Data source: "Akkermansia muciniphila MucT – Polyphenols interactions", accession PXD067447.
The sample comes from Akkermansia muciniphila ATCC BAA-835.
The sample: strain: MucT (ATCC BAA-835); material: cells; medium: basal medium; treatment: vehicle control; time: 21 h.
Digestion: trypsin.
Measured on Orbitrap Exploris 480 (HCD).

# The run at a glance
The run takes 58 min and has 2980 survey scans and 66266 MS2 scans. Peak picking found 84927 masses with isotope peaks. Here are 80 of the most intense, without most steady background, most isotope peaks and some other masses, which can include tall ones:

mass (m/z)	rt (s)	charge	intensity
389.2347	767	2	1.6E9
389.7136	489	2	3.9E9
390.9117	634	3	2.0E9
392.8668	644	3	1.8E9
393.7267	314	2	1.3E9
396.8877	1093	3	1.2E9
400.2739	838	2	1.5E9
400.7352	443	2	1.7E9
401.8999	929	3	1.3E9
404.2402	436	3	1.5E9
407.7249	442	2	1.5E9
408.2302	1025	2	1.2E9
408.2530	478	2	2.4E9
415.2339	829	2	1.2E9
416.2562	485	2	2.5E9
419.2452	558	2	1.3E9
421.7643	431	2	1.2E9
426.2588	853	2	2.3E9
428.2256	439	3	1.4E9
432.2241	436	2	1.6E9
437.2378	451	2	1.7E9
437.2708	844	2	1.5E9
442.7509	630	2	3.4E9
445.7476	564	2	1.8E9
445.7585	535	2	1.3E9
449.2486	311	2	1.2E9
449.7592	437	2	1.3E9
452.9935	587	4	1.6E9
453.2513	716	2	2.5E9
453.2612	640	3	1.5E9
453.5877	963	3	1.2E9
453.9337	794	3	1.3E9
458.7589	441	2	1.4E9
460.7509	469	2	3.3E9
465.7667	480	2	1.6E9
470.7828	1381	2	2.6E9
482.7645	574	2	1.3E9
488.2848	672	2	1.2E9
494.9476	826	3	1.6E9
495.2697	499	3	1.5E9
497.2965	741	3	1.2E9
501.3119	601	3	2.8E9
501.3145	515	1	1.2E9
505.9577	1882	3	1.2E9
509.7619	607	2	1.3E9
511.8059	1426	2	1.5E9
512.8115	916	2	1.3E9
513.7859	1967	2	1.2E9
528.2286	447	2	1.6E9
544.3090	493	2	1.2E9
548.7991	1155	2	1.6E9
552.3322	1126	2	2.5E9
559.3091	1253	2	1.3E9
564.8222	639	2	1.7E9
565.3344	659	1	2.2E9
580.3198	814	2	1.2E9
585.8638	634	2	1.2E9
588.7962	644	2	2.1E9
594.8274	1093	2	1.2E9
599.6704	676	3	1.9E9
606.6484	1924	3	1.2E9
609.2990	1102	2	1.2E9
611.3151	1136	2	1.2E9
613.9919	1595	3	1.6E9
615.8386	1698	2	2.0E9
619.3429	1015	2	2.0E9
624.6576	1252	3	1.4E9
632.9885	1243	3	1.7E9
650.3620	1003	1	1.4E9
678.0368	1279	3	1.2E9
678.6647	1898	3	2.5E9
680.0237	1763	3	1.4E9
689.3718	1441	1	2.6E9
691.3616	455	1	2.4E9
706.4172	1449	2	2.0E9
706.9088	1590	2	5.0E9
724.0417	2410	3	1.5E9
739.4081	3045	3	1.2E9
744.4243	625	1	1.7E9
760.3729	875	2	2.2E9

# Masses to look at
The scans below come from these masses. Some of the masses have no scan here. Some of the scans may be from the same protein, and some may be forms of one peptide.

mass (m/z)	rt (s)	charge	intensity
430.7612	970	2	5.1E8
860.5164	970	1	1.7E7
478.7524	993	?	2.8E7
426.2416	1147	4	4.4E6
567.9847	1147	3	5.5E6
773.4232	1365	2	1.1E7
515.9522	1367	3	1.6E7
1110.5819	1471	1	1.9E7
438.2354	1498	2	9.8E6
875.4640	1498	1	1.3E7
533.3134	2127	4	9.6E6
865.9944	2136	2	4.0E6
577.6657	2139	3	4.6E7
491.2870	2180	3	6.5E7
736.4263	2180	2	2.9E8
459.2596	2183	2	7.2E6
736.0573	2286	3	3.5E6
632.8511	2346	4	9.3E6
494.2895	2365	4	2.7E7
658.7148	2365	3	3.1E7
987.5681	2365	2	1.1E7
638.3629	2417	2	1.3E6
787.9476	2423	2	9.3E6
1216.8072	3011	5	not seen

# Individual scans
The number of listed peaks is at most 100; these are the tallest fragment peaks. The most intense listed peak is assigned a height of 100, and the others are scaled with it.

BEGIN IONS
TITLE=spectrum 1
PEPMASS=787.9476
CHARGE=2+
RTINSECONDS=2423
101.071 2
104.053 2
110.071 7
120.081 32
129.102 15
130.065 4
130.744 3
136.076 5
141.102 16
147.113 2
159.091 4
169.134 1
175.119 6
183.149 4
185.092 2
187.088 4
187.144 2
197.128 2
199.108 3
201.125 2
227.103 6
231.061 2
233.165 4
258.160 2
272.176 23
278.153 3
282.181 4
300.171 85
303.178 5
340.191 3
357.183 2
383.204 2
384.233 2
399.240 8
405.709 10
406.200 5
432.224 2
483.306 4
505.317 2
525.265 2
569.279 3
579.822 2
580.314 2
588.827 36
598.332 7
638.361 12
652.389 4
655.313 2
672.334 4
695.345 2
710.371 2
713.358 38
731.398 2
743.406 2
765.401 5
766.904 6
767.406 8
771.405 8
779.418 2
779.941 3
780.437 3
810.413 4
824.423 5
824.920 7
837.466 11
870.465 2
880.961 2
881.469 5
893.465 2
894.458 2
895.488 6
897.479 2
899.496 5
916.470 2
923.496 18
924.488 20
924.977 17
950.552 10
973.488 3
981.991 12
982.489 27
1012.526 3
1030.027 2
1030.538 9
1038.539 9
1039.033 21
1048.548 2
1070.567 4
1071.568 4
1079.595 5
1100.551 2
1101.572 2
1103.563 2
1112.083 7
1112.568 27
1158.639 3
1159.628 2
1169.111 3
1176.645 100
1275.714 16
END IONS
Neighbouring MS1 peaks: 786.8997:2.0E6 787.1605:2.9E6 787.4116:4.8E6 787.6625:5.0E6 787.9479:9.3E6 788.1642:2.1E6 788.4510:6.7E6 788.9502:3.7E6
ID: IWVPELGQFVKMK (confidence 99%)
Source protein: Large ribosomal subunit protein bL28 (rpmB, B2URC9)
Annotation: y1 at 147.11, y2 at 278.15, y4 at 505.32, y5 at 652.39, y6 at 780.44, y7 at 837.47, y8 at 950.55, y9 at 1079.60, y10 at 1176.65, y10²⁺ at 588.83, y11 at 1275.71, y11²⁺ at 638.36, y12²⁺ at 731.40, b2 at 300.17, b3 at 399.24, b8 at 923.50, b9 at 1070.57, y1-H2O at 129.10, y10-H2O at 1158.64, y10-NH3 at 1159.63, y10-H2O²⁺ at 579.82, y10-NH3²⁺ at 580.31, a2 at 272.18, int. VP-CO at 169.13, int. VP at 197.13, int. PE-CO at 199.11, int. PE at 227.10, int. GQFV at 432.22, int. PELGQ at 525.27, int. PELGQF at 672.33, immonium Q at 101.07, immonium M at 104.05, immonium F at 120.08, immonium W at 159.09, b9 isotope at 1071.57

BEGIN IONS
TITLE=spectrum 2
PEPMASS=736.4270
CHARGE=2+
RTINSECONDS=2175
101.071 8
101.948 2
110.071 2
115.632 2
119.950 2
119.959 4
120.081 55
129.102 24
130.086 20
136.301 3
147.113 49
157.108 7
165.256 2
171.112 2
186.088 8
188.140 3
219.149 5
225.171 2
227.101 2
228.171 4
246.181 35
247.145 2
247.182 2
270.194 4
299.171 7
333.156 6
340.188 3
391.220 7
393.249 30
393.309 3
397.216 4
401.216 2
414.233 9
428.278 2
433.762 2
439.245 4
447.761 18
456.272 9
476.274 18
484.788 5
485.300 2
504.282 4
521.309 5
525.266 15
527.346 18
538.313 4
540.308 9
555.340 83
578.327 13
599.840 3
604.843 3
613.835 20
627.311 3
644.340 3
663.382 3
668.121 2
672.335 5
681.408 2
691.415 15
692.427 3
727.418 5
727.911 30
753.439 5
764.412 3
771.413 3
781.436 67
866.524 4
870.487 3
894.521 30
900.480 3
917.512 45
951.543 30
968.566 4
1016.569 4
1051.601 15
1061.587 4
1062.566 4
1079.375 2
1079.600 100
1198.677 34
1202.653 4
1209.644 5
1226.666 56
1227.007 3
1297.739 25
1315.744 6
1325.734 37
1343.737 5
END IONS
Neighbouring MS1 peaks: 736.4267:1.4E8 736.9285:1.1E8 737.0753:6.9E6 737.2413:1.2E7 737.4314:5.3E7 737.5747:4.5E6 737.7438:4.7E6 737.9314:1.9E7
ID: RIWVPELGQFVK (confidence 99%)
Source protein: Large ribosomal subunit protein bL28 (rpmB, B2URC9)
Annotation: y1 at 147.11, y2 at 246.18, y3 at 393.25, y4 at 521.31, y5 at 578.33, y6 at 691.42, y8 at 917.51, y9 at 1016.57, y10 at 1202.65, y11 at 1315.74, b2 at 270.19, b3 at 456.27, b4 at 555.34, b6 at 781.44, b6²⁺ at 391.22, b7 at 894.52, b7²⁺ at 447.76, b8 at 951.54, b8²⁺ at 476.27, b9 at 1079.60, b9²⁺ at 540.31, b10 at 1226.67, b10²⁺ at 613.84, b11 at 1325.73, y1-H2O at 129.10, y1-NH3 at 130.09, y2-H2O at 228.17, y4-NH3 at 504.28, y8-NH3 at 900.48, y11-H2O at 1297.74, b3-NH3 at 439.25, b4-NH3 at 538.31, b6-NH3 at 764.41, b9-H2O at 1061.59, b9-NH3 at 1062.57, b10-NH3 at 1209.64, a3 at 428.28, a4 at 527.35, a6 at 753.44, a7 at 866.52, a9 at 1051.60, a10 at 1198.68, prec-H2O²⁺ at 727.42, prec-NH3²⁺ at 727.91, int. LG at 171.11, int. GQ at 186.09, int. FV-CO at 219.15, int. PE at 227.10, int. FV at 247.15, int. LGQ at 299.17, int. GQF at 333.16, int. PEL at 340.19, int. PELGQ at 525.27, int. PELGQF at 672.34, immonium Q at 101.07, immonium F at 120.08, y2 isotope at 247.18

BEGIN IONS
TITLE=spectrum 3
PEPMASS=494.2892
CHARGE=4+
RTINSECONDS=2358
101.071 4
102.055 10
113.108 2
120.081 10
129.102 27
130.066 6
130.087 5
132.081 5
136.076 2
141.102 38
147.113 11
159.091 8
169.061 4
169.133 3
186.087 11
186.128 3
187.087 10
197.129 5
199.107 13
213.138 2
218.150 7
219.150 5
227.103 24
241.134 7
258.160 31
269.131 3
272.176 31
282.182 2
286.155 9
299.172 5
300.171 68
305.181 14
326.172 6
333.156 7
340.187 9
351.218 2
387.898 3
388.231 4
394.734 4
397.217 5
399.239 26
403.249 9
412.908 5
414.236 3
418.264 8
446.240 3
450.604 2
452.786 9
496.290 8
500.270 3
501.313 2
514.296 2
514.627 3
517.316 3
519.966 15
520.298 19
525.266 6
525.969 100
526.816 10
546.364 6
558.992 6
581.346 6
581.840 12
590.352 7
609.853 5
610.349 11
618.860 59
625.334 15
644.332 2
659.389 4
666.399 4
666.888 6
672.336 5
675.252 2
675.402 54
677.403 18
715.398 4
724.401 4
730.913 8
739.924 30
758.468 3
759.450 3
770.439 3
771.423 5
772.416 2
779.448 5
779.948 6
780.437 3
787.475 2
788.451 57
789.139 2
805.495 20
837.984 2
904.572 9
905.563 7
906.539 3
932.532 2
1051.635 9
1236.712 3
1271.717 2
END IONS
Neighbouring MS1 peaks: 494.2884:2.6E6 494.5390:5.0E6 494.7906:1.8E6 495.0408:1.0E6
Against scan 1, the neutral mass is about 399.25 Da heavier. Recurring here: that scan's b2, b3 and y1. Moved by the same mass, divided by the ion's charge: that scan's y2 to 677.40 (y6 here), y4 to 904.57 (y8 here), y5 to 1051.64 (y9 here), y7 to 1236.71 (y11 here), y10²⁺ to 788.45 (y14²⁺ here).
ID: IWVPELGQFVKMKISAK (confidence 99%)
Source protein: Large ribosomal subunit protein bL28 (rpmB, B2URC9)
Annotation: y1 at 147.11, y2 at 218.15, y3 at 305.18, y4 at 418.26, y5 at 546.36, y6 at 677.40, y7 at 805.50, y7²⁺ at 403.25, y8 at 904.57, y8²⁺ at 452.79, y9 at 1051.64, y9³⁺ at 351.22, y10²⁺ at 590.35, y11 at 1236.71, y11²⁺ at 618.86, y11³⁺ at 412.91, y12²⁺ at 675.40, y12³⁺ at 450.60, y13²⁺ at 739.92, y14²⁺ at 788.45, y14³⁺ at 525.97, y15²⁺ at 837.98, y15³⁺ at 558.99, b2 at 300.17, b3 at 399.24, b4 at 496.29, b5 at 625.33, y1-H2O at 129.10, y1-NH3 at 130.09, y6-H2O at 659.39, y9-H2O²⁺ at 517.32, y10-H2O²⁺ at 581.35, y10-NH3²⁺ at 581.84, y11-H2O²⁺ at 609.85, y11-NH3²⁺ at 610.35, y12-H2O²⁺ at 666.40, y12-NH3²⁺ at 666.89, y13-H2O²⁺ at 730.91, y14-H2O²⁺ at 779.45, a2 at 272.18, int. VP-CO at 169.13, int. GQ at 186.09, int. VP at 197.13, int. PE-CO at 199.11, int. PE at 227.10, int. WV-CO at 258.16, int. WV at 286.16, int. LGQ at 299.17, int. VPE at 326.17, int. GQF at 333.16, int. PEL at 340.19, int. LGQF at 446.24, int. PELGQ at 525.27, int. PELGQF at 672.34, immonium Q at 101.07, immonium E at 102.06, immonium F at 120.08, immonium W at 159.09, y14-H2O²⁺ isotope at 779.95

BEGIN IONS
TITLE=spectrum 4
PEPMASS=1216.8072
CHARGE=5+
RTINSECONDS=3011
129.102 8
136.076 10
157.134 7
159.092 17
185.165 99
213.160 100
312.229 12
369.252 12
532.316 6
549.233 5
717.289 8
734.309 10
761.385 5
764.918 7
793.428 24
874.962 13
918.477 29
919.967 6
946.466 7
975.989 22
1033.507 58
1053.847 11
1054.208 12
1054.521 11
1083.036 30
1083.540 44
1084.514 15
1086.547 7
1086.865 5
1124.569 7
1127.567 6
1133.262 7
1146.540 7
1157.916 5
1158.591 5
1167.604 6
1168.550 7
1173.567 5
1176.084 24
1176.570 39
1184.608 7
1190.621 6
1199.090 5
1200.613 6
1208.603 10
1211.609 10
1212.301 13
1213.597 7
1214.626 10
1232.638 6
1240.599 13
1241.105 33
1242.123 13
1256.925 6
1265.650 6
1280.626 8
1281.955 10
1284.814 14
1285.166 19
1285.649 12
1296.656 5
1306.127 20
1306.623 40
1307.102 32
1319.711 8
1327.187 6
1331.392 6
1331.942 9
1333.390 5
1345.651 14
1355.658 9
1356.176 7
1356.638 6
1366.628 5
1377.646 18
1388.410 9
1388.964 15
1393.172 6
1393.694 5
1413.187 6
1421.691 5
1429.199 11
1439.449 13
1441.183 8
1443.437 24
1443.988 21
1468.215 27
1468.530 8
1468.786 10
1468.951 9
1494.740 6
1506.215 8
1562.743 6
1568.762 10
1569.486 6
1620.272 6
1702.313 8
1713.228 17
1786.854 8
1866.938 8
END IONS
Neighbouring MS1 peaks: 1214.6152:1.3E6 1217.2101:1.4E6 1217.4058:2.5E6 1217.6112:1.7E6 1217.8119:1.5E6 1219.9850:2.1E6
ID: no reliable match

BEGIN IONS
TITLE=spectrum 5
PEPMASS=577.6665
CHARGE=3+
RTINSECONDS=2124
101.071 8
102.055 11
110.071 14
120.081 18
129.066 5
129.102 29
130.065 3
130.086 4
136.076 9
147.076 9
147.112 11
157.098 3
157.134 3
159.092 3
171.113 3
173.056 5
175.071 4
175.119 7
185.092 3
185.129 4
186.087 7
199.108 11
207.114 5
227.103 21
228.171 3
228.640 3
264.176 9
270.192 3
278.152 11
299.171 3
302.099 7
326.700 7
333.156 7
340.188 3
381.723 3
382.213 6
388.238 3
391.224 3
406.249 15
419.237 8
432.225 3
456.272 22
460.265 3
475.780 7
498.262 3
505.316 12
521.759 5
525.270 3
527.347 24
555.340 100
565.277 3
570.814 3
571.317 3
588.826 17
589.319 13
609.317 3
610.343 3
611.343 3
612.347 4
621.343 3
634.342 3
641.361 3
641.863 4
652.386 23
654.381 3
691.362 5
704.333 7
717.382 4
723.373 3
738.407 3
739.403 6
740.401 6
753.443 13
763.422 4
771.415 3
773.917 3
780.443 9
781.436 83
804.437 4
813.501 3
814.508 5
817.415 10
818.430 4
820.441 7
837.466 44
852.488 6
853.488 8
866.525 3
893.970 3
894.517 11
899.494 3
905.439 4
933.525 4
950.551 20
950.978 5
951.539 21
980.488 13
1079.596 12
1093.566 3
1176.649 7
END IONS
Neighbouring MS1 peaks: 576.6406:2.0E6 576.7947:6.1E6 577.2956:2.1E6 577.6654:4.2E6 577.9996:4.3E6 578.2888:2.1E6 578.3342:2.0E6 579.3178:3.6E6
Compared with scan 1, the neutral mass is about 156.10 Da heavier. Shared peaks include that scan's y1, y2, y4, y6, y7, y8, y10 and y10²⁺. Moved by the same mass: that scan's b2 to 456.27 (b3 here), b3 to 555.34 (b4 here), b8 to 1079.60 (b9 here).
ID: RIWVPELGQFVKMK (confidence 99%)
Source protein: Large ribosomal subunit protein bL28 (rpmB, B2URC9)
Annotation: y1 at 147.11, y2 at 278.15, y3 at 406.25, y4 at 505.32, y6 at 780.44, y7 at 837.47, y7²⁺ at 419.24, y8 at 950.55, y8²⁺ at 475.78, y10 at 1176.65, y10²⁺ at 588.83, b2 at 270.19, b3 at 456.27, b3²⁺ at 228.64, b4 at 555.34, b5²⁺ at 326.70, b6 at 781.44, b6²⁺ at 391.22, b7 at 894.52, b8 at 951.54, b9 at 1079.60, y1-H2O at 129.10, y1-NH3 at 130.09, y3-H2O at 388.24, y7-NH3 at 820.44, b6-H2O at 763.42, b6-H2O²⁺ at 382.21, b8-H2O at 933.53, a4 at 527.35, a6 at 753.44, a7 at 866.53, int. LG at 171.11, int. GQ at 186.09, int. PE-CO at 199.11, int. PE at 227.10, int. VK at 228.17, int. LGQ at 299.17, int. GQF at 333.16, int. PEL at 340.19, int. GQFV at 432.23, int. PELGQ at 525.27, immonium Q at 101.07, immonium E at 102.06, immonium F at 120.08, immonium W at 159.09

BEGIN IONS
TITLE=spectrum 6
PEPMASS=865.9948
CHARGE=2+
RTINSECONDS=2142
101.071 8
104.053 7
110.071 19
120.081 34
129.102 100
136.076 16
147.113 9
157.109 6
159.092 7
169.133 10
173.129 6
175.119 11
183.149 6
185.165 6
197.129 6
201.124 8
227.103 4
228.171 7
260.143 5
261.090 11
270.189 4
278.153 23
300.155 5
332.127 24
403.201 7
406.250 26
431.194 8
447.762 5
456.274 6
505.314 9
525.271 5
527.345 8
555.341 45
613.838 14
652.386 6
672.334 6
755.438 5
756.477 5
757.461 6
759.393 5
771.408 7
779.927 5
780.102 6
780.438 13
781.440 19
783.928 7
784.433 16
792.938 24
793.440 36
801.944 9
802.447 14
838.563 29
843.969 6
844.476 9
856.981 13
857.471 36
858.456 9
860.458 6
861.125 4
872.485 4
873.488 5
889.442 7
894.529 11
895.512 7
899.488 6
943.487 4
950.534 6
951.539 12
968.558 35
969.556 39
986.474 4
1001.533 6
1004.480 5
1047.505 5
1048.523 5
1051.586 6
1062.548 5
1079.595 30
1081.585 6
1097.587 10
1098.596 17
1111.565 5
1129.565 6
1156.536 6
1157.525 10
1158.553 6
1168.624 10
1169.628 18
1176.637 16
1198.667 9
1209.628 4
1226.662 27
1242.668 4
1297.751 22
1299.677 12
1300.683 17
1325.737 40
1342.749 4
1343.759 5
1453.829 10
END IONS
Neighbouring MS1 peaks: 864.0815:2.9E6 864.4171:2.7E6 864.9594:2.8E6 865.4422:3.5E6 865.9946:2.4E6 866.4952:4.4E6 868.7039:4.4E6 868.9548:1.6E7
Same neutral mass as scan 5, at another charge and at about the same time. The peaks in common include scan 5's b9, y1, y2, y3, y4, y6, y8 and y10.
ID: RIWVPELGQFVKMK (confidence 99%)
Source protein: Large ribosomal subunit protein bL28 (rpmB, B2URC9)
Annotation: y1 at 147.11, y2 at 278.15, y3 at 406.25, y4 at 505.31, y6 at 780.44, y8 at 950.53, y10 at 1176.64, b2 at 270.19, b3 at 456.27, b4 at 555.34, b5 at 652.39, b6 at 781.44, b7 at 894.53, b7²⁺ at 447.76, b8 at 951.54, b9 at 1079.60, b10 at 1226.66, b10²⁺ at 613.84, b11 at 1325.74, b12 at 1453.83, b13²⁺ at 792.94, y1-H2O at 129.10, y2-H2O at 260.14, y9-NH3 at 1062.55, b10-NH3 at 1209.63, b13-H2O²⁺ at 783.93, b13-NH3²⁺ at 784.43, a4 at 527.35, a10 at 1198.67, prec-H2O²⁺ at 856.98, prec-NH3²⁺ at 857.47, int. ELG at 300.16, int. PELGQF at 672.33, immonium Q at 101.07, immonium M at 104.05, immonium F at 120.08, immonium W at 159.09, b13²⁺ isotope at 793.44
Another precursor seems to contribute: MEAVMAEPDAVNALIR (2+), giving y1 at 175.12, b2 at 261.09, b3 at 332.13, b4 at 431.19, y10 at 1097.59, y11 at 1168.62, y12 at 1299.68

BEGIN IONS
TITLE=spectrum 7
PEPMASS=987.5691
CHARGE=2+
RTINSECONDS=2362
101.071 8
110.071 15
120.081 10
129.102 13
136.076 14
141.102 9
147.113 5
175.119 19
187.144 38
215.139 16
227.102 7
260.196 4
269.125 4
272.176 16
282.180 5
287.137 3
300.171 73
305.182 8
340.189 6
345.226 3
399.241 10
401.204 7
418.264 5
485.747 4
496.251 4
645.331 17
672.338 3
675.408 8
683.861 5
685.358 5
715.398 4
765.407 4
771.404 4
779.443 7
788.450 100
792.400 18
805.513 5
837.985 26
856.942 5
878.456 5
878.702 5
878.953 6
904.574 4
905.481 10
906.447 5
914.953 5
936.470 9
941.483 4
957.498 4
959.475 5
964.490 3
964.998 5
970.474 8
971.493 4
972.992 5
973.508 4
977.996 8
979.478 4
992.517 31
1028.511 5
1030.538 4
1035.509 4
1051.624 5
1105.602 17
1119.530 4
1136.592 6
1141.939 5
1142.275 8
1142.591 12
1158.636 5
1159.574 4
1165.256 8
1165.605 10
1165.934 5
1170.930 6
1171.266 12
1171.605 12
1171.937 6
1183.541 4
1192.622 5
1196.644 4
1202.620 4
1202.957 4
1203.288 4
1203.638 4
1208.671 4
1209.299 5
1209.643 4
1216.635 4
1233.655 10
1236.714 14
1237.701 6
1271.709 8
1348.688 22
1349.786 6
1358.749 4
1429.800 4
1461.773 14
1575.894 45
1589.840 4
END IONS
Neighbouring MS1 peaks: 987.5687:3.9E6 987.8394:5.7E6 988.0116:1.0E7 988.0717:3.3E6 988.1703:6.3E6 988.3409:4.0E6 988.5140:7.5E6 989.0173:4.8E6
Same neutral mass as scan 3, at another charge and at about the same time. Recurring here: scan 3's b3, y1, y3, y4, y11, y12²⁺, y14²⁺ and y15²⁺.
ID: IWVPELGQFVKMKISAK (confidence 99%)
Source protein: Large ribosomal subunit protein bL28 (rpmB, B2URC9)
Annotation: y1 at 147.11, y3 at 305.18, y4 at 418.26, y11 at 1236.71, y12 at 1349.79, y12²⁺ at 675.41, y14 at 1575.89, y14²⁺ at 788.45, y15²⁺ at 837.99, b2 at 300.17, b3 at 399.24, y1-H2O at 129.10, y14-H2O²⁺ at 779.44, b8-H2O at 905.48, a2 at 272.18, int. PEL at 340.19, int. PELGQF at 672.34, immonium Q at 101.07, immonium F at 120.08
Another precursor seems to contribute: GAVGTQLDQLSLFGQDAVR (2+), giving y1 at 175.12, y3 at 345.23, y6 at 645.33, y7 at 792.40, y9 at 992.52, y10 at 1105.60, y11 at 1233.66, y12 at 1348.69, y13 at 1461.77

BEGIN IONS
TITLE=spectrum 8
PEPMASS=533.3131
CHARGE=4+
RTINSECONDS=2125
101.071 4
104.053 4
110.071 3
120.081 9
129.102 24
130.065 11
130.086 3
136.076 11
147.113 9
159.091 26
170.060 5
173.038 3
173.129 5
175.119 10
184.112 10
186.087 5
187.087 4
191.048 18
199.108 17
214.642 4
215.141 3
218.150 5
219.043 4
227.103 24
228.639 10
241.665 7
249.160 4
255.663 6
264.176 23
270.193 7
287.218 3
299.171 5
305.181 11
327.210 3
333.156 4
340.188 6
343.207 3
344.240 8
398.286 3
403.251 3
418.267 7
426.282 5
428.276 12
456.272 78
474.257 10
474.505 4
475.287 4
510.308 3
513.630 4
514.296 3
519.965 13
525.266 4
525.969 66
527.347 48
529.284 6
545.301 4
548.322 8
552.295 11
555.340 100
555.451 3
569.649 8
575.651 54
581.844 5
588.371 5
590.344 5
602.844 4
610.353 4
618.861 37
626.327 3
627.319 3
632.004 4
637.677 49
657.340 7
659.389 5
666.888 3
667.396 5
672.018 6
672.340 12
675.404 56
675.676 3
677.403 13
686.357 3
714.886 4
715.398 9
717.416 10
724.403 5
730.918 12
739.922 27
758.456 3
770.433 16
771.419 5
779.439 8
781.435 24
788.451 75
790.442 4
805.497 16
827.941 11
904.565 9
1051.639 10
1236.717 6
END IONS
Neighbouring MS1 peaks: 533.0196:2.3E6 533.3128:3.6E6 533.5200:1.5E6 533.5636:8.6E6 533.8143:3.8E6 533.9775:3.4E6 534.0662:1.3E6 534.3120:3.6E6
Relative to scan 3, this peptide measures about 156.10 Da heavier. Shared peaks include scan 3's y9, y10²⁺, y11, y11²⁺, y12²⁺, y13²⁺, y14²⁺ and y14³⁺. Shifted by that mass: that scan's b2 to 456.27 (b3 here), b3 to 555.34 (b4 here), b5 to 781.44 (b6 here).
ID: RIWVPELGQFVKMKISAK (confidence 99%)
Source protein: Large ribosomal subunit protein bL28 (rpmB, B2URC9)
Annotation: y1 at 147.11, y2 at 218.15, y3 at 305.18, y4 at 418.27, y6 at 677.40, y7 at 805.50, y7²⁺ at 403.25, y8 at 904.57, y9 at 1051.64, y10²⁺ at 590.34, y11 at 1236.72, y11²⁺ at 618.86, y12²⁺ at 675.40, y13²⁺ at 739.92, y14²⁺ at 788.45, y14³⁺ at 525.97, b2 at 270.19, b3 at 456.27, b3²⁺ at 228.64, b4 at 555.34, b6 at 781.44, y1-H2O at 129.10, y1-NH3 at 130.09, y6-H2O at 659.39, y11-NH3²⁺ at 610.35, y12-NH3²⁺ at 666.89, y13-H2O²⁺ at 730.92, y14-H2O²⁺ at 779.44, a3 at 428.28, a4 at 527.35, int. GQ at 186.09, int. PE-CO at 199.11, int. PE at 227.10, int. LGQ at 299.17, int. GQF at 333.16, int. PEL at 340.19, int. PELGQ at 525.27, int. PELGQF at 672.34, immonium Q at 101.07, immonium M at 104.05, immonium F at 120.08, immonium W at 159.09

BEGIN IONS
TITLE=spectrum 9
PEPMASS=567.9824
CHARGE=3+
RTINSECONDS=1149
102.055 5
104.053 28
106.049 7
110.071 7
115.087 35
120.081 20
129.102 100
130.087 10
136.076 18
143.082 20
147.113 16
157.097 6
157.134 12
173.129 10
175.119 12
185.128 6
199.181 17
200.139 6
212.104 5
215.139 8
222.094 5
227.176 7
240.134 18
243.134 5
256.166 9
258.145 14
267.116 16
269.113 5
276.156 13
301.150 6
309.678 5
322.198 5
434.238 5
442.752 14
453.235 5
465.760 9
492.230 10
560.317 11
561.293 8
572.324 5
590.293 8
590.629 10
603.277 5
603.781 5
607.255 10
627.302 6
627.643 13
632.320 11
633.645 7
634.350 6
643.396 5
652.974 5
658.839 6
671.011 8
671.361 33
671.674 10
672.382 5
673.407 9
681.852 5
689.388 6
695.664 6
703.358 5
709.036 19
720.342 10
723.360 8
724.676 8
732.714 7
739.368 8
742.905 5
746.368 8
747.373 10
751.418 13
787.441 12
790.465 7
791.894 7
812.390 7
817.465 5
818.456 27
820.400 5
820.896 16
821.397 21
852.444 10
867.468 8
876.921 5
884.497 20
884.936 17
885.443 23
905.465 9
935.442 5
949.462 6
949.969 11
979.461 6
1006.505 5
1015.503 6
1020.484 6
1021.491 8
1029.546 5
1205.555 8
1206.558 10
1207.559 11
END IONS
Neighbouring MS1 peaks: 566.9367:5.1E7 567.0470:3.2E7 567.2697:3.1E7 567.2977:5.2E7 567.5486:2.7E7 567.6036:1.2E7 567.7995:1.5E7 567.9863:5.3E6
ID: TVNRTVFPNLQEKR (confidence 90%)
Source protein: Large ribosomal subunit protein bL28 (rpmB, B2URC9)
Annotation: y1 at 175.12, y4 at 560.32, y5 at 673.41, y6 at 787.44, y7 at 884.50, y7²⁺ at 442.75, y12²⁺ at 751.42, b5 at 572.32, b7 at 818.46, b9 at 1029.55, y7-NH3 at 867.47, y7-NH3²⁺ at 434.24, y12-NH3²⁺ at 742.91, a2 at 173.13, immonium E at 102.06, immonium F at 120.08
Another precursor seems to contribute: AALLEKYDVNKDGKLDSEEK (4+), giving b2 at 143.08, y1 at 147.11, b3 at 256.17, y2 at 276.16, y4 at 492.23, y5 at 607.26, y6 at 720.34, y8 at 905.47, y9 at 1020.48

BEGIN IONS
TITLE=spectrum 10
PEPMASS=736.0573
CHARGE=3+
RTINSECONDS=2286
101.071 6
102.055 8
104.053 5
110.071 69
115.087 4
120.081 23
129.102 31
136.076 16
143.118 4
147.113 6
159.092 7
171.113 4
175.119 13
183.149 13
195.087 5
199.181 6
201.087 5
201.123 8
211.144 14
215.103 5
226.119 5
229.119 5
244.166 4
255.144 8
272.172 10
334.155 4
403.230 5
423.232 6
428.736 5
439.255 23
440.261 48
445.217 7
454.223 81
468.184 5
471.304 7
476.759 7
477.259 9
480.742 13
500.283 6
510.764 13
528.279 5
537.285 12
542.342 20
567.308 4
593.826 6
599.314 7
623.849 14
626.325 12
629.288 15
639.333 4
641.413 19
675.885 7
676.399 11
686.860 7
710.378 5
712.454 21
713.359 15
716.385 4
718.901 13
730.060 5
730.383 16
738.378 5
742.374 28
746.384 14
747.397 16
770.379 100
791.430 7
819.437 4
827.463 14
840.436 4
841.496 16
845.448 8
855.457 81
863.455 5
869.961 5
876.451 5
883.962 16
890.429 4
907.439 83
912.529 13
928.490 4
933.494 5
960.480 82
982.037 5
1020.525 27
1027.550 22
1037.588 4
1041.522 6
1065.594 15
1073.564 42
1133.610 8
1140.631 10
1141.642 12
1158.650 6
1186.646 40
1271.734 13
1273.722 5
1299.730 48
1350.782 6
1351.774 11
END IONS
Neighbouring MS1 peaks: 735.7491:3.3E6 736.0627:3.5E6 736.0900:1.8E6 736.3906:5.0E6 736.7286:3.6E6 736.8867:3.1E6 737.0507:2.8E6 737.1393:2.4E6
ID: RLEEAFVDILIHGSGEPAPR (confidence 99%)
Source protein: ABC transporter related (Amuc_1168, B2URA8)
Annotation: y1 at 175.12, y2 at 272.17, y4 at 440.26, y6 at 626.33, y7 at 713.36, y8 at 770.38, y9 at 907.44, y9²⁺ at 454.22, y10 at 1020.53, y10²⁺ at 510.76, y11 at 1133.61, y11²⁺ at 567.31, y12²⁺ at 623.85, b4 at 528.28, b5 at 599.31, b6 at 746.38, b7 at 845.45, b7²⁺ at 423.23, b8 at 960.48, b8²⁺ at 480.74, b9 at 1073.56, b9²⁺ at 537.29, b10 at 1186.65, b10²⁺ at 593.83, b11 at 1299.73, b12²⁺ at 718.90, b15²⁺ at 819.44, b16²⁺ at 883.96, y2-NH3 at 255.14, y9-H2O²⁺ at 445.22, b12-NH3²⁺ at 710.38, a4 at 500.28, a10 at 1158.65, a11 at 1271.73, prec-H2O³⁺ at 730.06, prec-NH3³⁺ at 730.38, int. HG at 195.09, int. EA at 201.09, int. DI-CO at 201.12, int. VD at 215.10, int. DI at 229.12, immonium E at 102.06, immonium H at 110.07, immonium F at 120.08

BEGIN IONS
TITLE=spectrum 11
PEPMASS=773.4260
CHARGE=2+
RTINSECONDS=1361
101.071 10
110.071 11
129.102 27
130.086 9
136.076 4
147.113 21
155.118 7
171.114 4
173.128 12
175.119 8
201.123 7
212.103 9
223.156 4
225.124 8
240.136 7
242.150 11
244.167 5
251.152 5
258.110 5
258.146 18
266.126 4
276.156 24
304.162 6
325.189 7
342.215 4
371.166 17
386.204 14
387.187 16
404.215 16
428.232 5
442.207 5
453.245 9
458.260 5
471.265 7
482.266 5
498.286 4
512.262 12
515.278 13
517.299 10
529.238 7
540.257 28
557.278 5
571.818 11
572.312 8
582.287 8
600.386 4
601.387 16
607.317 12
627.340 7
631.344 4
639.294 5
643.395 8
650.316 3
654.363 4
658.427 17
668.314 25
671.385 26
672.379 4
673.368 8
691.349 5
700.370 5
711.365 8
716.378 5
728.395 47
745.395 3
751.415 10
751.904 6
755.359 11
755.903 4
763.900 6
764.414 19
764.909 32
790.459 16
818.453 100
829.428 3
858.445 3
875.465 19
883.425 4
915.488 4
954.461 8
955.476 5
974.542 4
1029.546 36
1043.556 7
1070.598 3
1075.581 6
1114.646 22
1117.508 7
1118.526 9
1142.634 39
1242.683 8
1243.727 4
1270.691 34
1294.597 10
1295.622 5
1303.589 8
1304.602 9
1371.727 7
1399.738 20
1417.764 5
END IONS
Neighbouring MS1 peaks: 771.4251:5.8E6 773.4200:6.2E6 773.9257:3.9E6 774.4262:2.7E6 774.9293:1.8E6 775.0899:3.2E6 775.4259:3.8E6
Against scan 9, the neutral mass is about 156.09 Da lighter. Shared peaks include that scan's b5, b7 and b9. Moved by the same mass, divided by the ion's charge: that scan's y6 to 631.34 (y5 here), y7 to 728.40 (y6 here), y12²⁺ to 673.37 (y11²⁺ here).
ID: TVNRTVFPNLQEK (confidence 99%)
Source protein: Large ribosomal subunit protein bL28 (rpmB, B2URC9)
Annotation: y1 at 147.11, y2 at 276.16, y3 at 404.22, y4 at 517.30, y5 at 631.34, y6 at 728.40, y7 at 875.47, y8 at 974.54, y9 at 1075.58, y11²⁺ at 673.37, b2 at 201.12, b4 at 471.27, b5 at 572.31, b6 at 671.39, b7 at 818.45, b8²⁺ at 458.26, b9 at 1029.55, b9²⁺ at 515.28, b10 at 1142.63, b10²⁺ at 571.82, b11 at 1270.69, b12 at 1399.74, b12²⁺ at 700.37, y1-H2O at 129.10, y1-NH3 at 130.09, y2-H2O at 258.15, y3-H2O at 386.20, y3-NH3 at 387.19, y6-NH3 at 711.37, y7-NH3 at 858.45, b6-NH3 at 654.36, b11-NH3²⁺ at 627.34, a2 at 173.13, a7 at 790.46, prec-H2O²⁺ at 764.41, prec-NH3²⁺ at 764.91, int. PN at 212.10, int. LQ at 242.15, int. QE at 258.11, int. PNL at 325.19, int. PNLQ at 453.25, int. PNLQE at 582.29, immonium Q at 101.07

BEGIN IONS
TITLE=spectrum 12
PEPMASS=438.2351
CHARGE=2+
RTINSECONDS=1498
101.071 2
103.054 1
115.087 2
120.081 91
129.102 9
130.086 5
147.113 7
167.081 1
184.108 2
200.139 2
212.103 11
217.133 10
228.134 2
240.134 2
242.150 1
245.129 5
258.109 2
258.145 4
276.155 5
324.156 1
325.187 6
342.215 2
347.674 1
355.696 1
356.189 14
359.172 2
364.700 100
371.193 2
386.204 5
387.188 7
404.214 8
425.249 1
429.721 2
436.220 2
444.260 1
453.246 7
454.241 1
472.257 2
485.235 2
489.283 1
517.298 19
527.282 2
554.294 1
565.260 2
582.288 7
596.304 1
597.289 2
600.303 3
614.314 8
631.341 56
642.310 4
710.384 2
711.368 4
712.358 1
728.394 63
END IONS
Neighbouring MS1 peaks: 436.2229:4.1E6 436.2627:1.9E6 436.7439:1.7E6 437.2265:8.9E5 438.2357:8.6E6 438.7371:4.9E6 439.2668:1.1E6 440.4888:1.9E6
Against scan 11, this peptide measures about 670.38 Da lighter. The peaks in common include that scan's y1, y2, y3, y4, y5 and y6. Shifted by that mass: scan 11's b9 to 359.17 (b3 here), b10 to 472.26 (b4 here).
ID: FPNLQEK (confidence 99%)
Source protein: Large ribosomal subunit protein bL28 (rpmB, B2URC9)
Annotation: y1 at 147.11, y2 at 276.16, y3 at 404.21, y4 at 517.30, y5 at 631.34, y6 at 728.39, y6²⁺ at 364.70, b2 at 245.13, b3 at 359.17, b4 at 472.26, y1-H2O at 129.10, y1-NH3 at 130.09, y2-H2O at 258.15, y3-H2O at 386.20, y3-NH3 at 387.19, y5-NH3 at 614.31, y6-H2O at 710.38, y6-NH3 at 711.37, y6-H2O²⁺ at 355.70, y6-NH3²⁺ at 356.19, b4-H2O at 454.24, a2 at 217.13, a4 at 444.26, prec-NH3²⁺ at 429.72, int. PN-CO at 184.11, int. NL-CO at 200.14, int. PN at 212.10, int. NL at 228.13, int. LQ at 242.15, int. QE at 258.11, int. PNL at 325.19, int. LQE at 371.19, int. PNLQ at 453.25, int. NLQE at 485.24, int. PNLQE at 582.29, immonium Q at 101.07, immonium F at 120.08

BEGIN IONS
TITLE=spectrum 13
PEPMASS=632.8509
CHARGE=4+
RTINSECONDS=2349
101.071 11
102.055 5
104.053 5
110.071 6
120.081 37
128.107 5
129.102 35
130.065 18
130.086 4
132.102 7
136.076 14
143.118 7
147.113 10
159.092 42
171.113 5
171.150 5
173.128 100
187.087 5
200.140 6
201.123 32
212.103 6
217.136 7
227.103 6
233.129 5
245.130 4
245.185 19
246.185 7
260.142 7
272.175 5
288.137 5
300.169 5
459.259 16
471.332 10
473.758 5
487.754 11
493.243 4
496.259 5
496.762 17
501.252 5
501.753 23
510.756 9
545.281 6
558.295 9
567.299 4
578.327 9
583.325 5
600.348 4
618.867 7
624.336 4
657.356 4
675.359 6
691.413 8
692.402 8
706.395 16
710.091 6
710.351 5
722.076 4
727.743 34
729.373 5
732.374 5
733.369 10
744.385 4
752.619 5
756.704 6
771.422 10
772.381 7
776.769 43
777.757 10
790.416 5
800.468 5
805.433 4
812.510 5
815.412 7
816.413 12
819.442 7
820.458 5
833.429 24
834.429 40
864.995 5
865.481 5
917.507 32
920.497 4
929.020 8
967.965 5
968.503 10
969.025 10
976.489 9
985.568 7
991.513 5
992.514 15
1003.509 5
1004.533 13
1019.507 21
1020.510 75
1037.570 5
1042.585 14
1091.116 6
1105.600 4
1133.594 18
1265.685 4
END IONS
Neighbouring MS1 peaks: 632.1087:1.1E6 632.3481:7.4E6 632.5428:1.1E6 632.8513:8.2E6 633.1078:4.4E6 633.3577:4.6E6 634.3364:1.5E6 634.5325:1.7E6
Compared with scan 2, the neutral mass is about 1056.54 Da heavier. Recurring here: that scan's y1, y2, y5, y6 and y8.
ID: TVFPNLQEKRIWVPELGQFVK (confidence 90%)
Source protein: Large ribosomal subunit protein bL28 (rpmB, B2URC9)
Annotation: y1 at 147.11, y2 at 246.19, y5 at 578.33, y6 at 691.41, y7 at 820.46, y8 at 917.51, y8²⁺ at 459.26, y13²⁺ at 800.47, y14²⁺ at 865.00, y15²⁺ at 929.02, y16²⁺ at 985.57, y17²⁺ at 1042.59, y18²⁺ at 1091.12, y18³⁺ at 727.74, y19³⁺ at 776.77, b2 at 201.12, y1-H2O at 129.10, y1-NH3 at 130.09, y15-NH3²⁺ at 920.50, b19-NH3²⁺ at 1133.59, a2 at 173.13, immonium Q at 101.07, immonium E at 102.06, immonium F at 120.08, immonium W at 159.09
Another precursor seems to contribute: NLRQYGTWLI (2+), giving y1 at 132.10, y2 at 245.19, b5 at 675.36, b6 at 732.37, b7 at 833.43, b8 at 1019.51

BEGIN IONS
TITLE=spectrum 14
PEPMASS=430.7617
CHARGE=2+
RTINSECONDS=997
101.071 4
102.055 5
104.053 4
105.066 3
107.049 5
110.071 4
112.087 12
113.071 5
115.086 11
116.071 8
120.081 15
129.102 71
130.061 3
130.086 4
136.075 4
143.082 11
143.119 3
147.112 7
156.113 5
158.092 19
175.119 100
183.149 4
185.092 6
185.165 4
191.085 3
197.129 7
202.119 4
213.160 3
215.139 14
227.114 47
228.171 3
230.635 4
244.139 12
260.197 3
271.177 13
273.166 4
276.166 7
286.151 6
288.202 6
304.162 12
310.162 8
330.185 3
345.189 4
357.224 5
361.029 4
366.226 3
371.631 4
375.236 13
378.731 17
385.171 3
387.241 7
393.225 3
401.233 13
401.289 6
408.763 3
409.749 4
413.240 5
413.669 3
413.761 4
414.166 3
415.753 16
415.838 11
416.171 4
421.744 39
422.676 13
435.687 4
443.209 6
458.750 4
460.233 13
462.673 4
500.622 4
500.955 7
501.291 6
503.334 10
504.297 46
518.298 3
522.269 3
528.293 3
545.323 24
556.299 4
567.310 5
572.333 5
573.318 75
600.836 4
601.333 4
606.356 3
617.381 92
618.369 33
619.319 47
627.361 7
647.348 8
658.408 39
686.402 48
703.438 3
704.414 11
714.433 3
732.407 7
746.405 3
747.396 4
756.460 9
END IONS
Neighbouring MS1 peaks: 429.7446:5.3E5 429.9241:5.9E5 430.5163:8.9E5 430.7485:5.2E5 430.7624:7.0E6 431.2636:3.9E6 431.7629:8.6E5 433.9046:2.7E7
ID: SRICIIR (confidence 99%)
Source protein: Large ribosomal subunit protein bL28 (rpmB, B2URC9)
Annotation: y1 at 175.12, y2 at 288.20, y3 at 401.29, y4 at 504.30, y5 at 617.38, y6²⁺ at 387.24, b2 at 244.14, b3 at 357.22, b4 at 460.23, b5 at 573.32, b6 at 686.40, y1-NH3 at 158.09, y2-NH3 at 271.18, y6-NH3 at 756.46, y6-NH3²⁺ at 378.73, b2-NH3 at 227.11, b4-NH3 at 443.21, a5 at 545.32, a6 at 658.41, int. ICI at 330.19, immonium R-NH3 at 112.09

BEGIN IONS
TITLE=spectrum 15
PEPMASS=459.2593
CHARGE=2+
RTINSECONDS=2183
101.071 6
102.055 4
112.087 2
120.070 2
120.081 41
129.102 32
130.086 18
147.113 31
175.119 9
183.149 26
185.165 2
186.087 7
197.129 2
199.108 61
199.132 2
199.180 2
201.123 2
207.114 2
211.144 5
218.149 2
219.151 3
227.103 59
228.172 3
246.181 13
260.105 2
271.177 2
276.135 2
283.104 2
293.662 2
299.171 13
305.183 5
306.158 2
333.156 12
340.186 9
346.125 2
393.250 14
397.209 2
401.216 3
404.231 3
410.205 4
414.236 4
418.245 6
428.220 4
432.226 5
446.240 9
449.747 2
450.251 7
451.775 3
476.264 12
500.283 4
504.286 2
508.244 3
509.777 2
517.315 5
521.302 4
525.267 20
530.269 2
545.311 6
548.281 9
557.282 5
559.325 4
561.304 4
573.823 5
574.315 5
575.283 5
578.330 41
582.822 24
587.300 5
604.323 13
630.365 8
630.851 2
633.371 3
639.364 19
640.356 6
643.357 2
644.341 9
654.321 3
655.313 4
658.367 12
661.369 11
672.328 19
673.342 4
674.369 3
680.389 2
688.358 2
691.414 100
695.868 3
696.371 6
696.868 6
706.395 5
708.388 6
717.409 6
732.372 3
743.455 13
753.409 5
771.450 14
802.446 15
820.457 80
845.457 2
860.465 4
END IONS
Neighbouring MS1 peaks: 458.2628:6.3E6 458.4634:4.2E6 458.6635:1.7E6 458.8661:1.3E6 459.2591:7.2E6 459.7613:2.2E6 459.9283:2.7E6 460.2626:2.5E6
Compared with scan 2, the neutral mass is about 554.34 Da lighter. Recurring here: that scan's y1, y2, y3, y5 and y6. Shifted by that mass: scan 2's b6 to 227.10 (b2 here), b7 to 340.19 (b3 here), b8 to 397.21 (b4 here), b9 to 525.27 (b5 here).
ID: PELGQFVK (confidence 99%)
Source protein: Large ribosomal subunit protein bL28 (rpmB, B2URC9)
Annotation: y1 at 147.11, y2 at 246.18, y3 at 393.25, y5 at 578.33, y6 at 691.41, y7 at 820.46, b2 at 227.10, b3 at 340.19, b4 at 397.21, b5 at 525.27, y1-H2O at 129.10, y1-NH3 at 130.09, y2-H2O at 228.17, y4-NH3 at 504.29, y5-NH3 at 561.30, y7-H2O at 802.45, b5-NH3 at 508.24, b6-H2O at 654.32, b6-NH3 at 655.31, a2 at 199.11, prec-H2O²⁺ at 450.25, int. GQ at 186.09, int. QF at 276.14, int. LGQ at 299.17, int. GQF at 333.16, int. GQFV at 432.23, int. LGQF at 446.24, immonium Q at 101.07, immonium E at 102.06, immonium F at 120.08

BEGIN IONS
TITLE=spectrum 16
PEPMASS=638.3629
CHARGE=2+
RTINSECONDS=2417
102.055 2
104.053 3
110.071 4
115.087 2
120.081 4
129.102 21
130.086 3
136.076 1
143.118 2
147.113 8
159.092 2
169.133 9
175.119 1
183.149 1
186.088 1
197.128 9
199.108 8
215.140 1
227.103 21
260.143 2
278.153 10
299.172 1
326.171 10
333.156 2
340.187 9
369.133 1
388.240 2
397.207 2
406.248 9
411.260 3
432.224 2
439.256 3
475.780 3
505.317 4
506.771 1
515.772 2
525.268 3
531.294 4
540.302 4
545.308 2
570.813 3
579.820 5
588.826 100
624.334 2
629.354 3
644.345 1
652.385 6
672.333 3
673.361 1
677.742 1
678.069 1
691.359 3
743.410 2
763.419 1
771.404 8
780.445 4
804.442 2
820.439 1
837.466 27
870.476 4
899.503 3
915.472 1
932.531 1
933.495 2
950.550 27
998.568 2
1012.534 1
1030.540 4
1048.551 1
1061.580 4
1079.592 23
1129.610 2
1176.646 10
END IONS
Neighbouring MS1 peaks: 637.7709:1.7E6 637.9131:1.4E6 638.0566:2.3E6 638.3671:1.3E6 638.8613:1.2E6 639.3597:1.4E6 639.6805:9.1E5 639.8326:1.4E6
Compared with scan 1, this peptide measures about 299.17 Da lighter. Recurring here: scan 1's y4, y5, y6, y7, y8, y9, y10 and y10²⁺. Shifted by that mass: that scan's b8 to 624.33 (b6 here), b9 to 771.40 (b7 here).
ID: VPELGQFVKMK (confidence 99%)
Source protein: Large ribosomal subunit protein bL28 (rpmB, B2URC9)
Annotation: y1 at 147.11, y2 at 278.15, y3 at 406.25, y4 at 505.32, y5 at 652.39, y6 at 780.45, y7 at 837.47, y8 at 950.55, y8²⁺ at 475.78, y9 at 1079.59, y9²⁺ at 540.30, y10 at 1176.65, y10²⁺ at 588.83, b2 at 197.13, b3 at 326.17, b4 at 439.26, b6 at 624.33, b7 at 771.40, b8 at 870.48, b9 at 998.57, b10 at 1129.61, y1-H2O at 129.10, y1-NH3 at 130.09, y2-H2O at 260.14, y3-H2O at 388.24, y6-NH3 at 763.42, y7-NH3 at 820.44, y9-H2O at 1061.58, y9-H2O²⁺ at 531.29, y10-H2O²⁺ at 579.82, a2 at 169.13, a4 at 411.26, a7 at 743.41, prec-H2O²⁺ at 629.35, int. GQ at 186.09, int. PE-CO at 199.11, int. PE at 227.10, int. LGQ at 299.17, int. GQF at 333.16, int. PEL at 340.19, int. PELG at 397.21, int. GQFV at 432.22, int. PELGQ at 525.27, int. PELGQF at 672.33, immonium E at 102.06, immonium M at 104.05, immonium F at 120.08

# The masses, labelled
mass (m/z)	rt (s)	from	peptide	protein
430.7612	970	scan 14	SRICIIR	rpmB
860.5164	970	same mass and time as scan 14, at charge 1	SRICIIR	rpmB
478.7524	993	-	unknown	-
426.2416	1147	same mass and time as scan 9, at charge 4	TVNRTVFPNLQEKR	rpmB
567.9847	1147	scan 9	TVNRTVFPNLQEKR	rpmB
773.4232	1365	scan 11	TVNRTVFPNLQEK	rpmB
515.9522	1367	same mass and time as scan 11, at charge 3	TVNRTVFPNLQEK	rpmB
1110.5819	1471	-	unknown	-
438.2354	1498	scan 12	FPNLQEK	rpmB
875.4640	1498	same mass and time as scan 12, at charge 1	FPNLQEK	rpmB
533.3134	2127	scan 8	RIWVPELGQFVKMKISAK	rpmB
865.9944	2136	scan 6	RIWVPELGQFVKMK	rpmB
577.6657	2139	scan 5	RIWVPELGQFVKMK	rpmB
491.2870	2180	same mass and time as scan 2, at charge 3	RIWVPELGQFVK	rpmB
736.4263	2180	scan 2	RIWVPELGQFVK	rpmB
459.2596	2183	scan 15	PELGQFVK	rpmB
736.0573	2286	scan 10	RLEEAFVDILIHGSGEPAPR	ABC transporter related (B2URA8)
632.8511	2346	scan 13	TVFPNLQEKRIWVPELGQFVK	rpmB
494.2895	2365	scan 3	IWVPELGQFVKMKISAK	rpmB
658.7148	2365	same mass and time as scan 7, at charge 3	IWVPELGQFVKMKISAK	rpmB
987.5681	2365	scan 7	IWVPELGQFVKMKISAK	rpmB
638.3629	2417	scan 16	VPELGQFVKMK	rpmB
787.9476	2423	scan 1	IWVPELGQFVKMK	rpmB
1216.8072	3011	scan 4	unknown	-

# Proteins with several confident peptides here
- Scans 1, 2, 3, 5, 6, 7, 8, 9, 11, 12, 13, 14, 15 and 16: 12 peptides of Large ribosomal subunit protein bL28 (rpmB, B2URC9). These scans cover residues 2-8 and 37-67 of its 87 residues.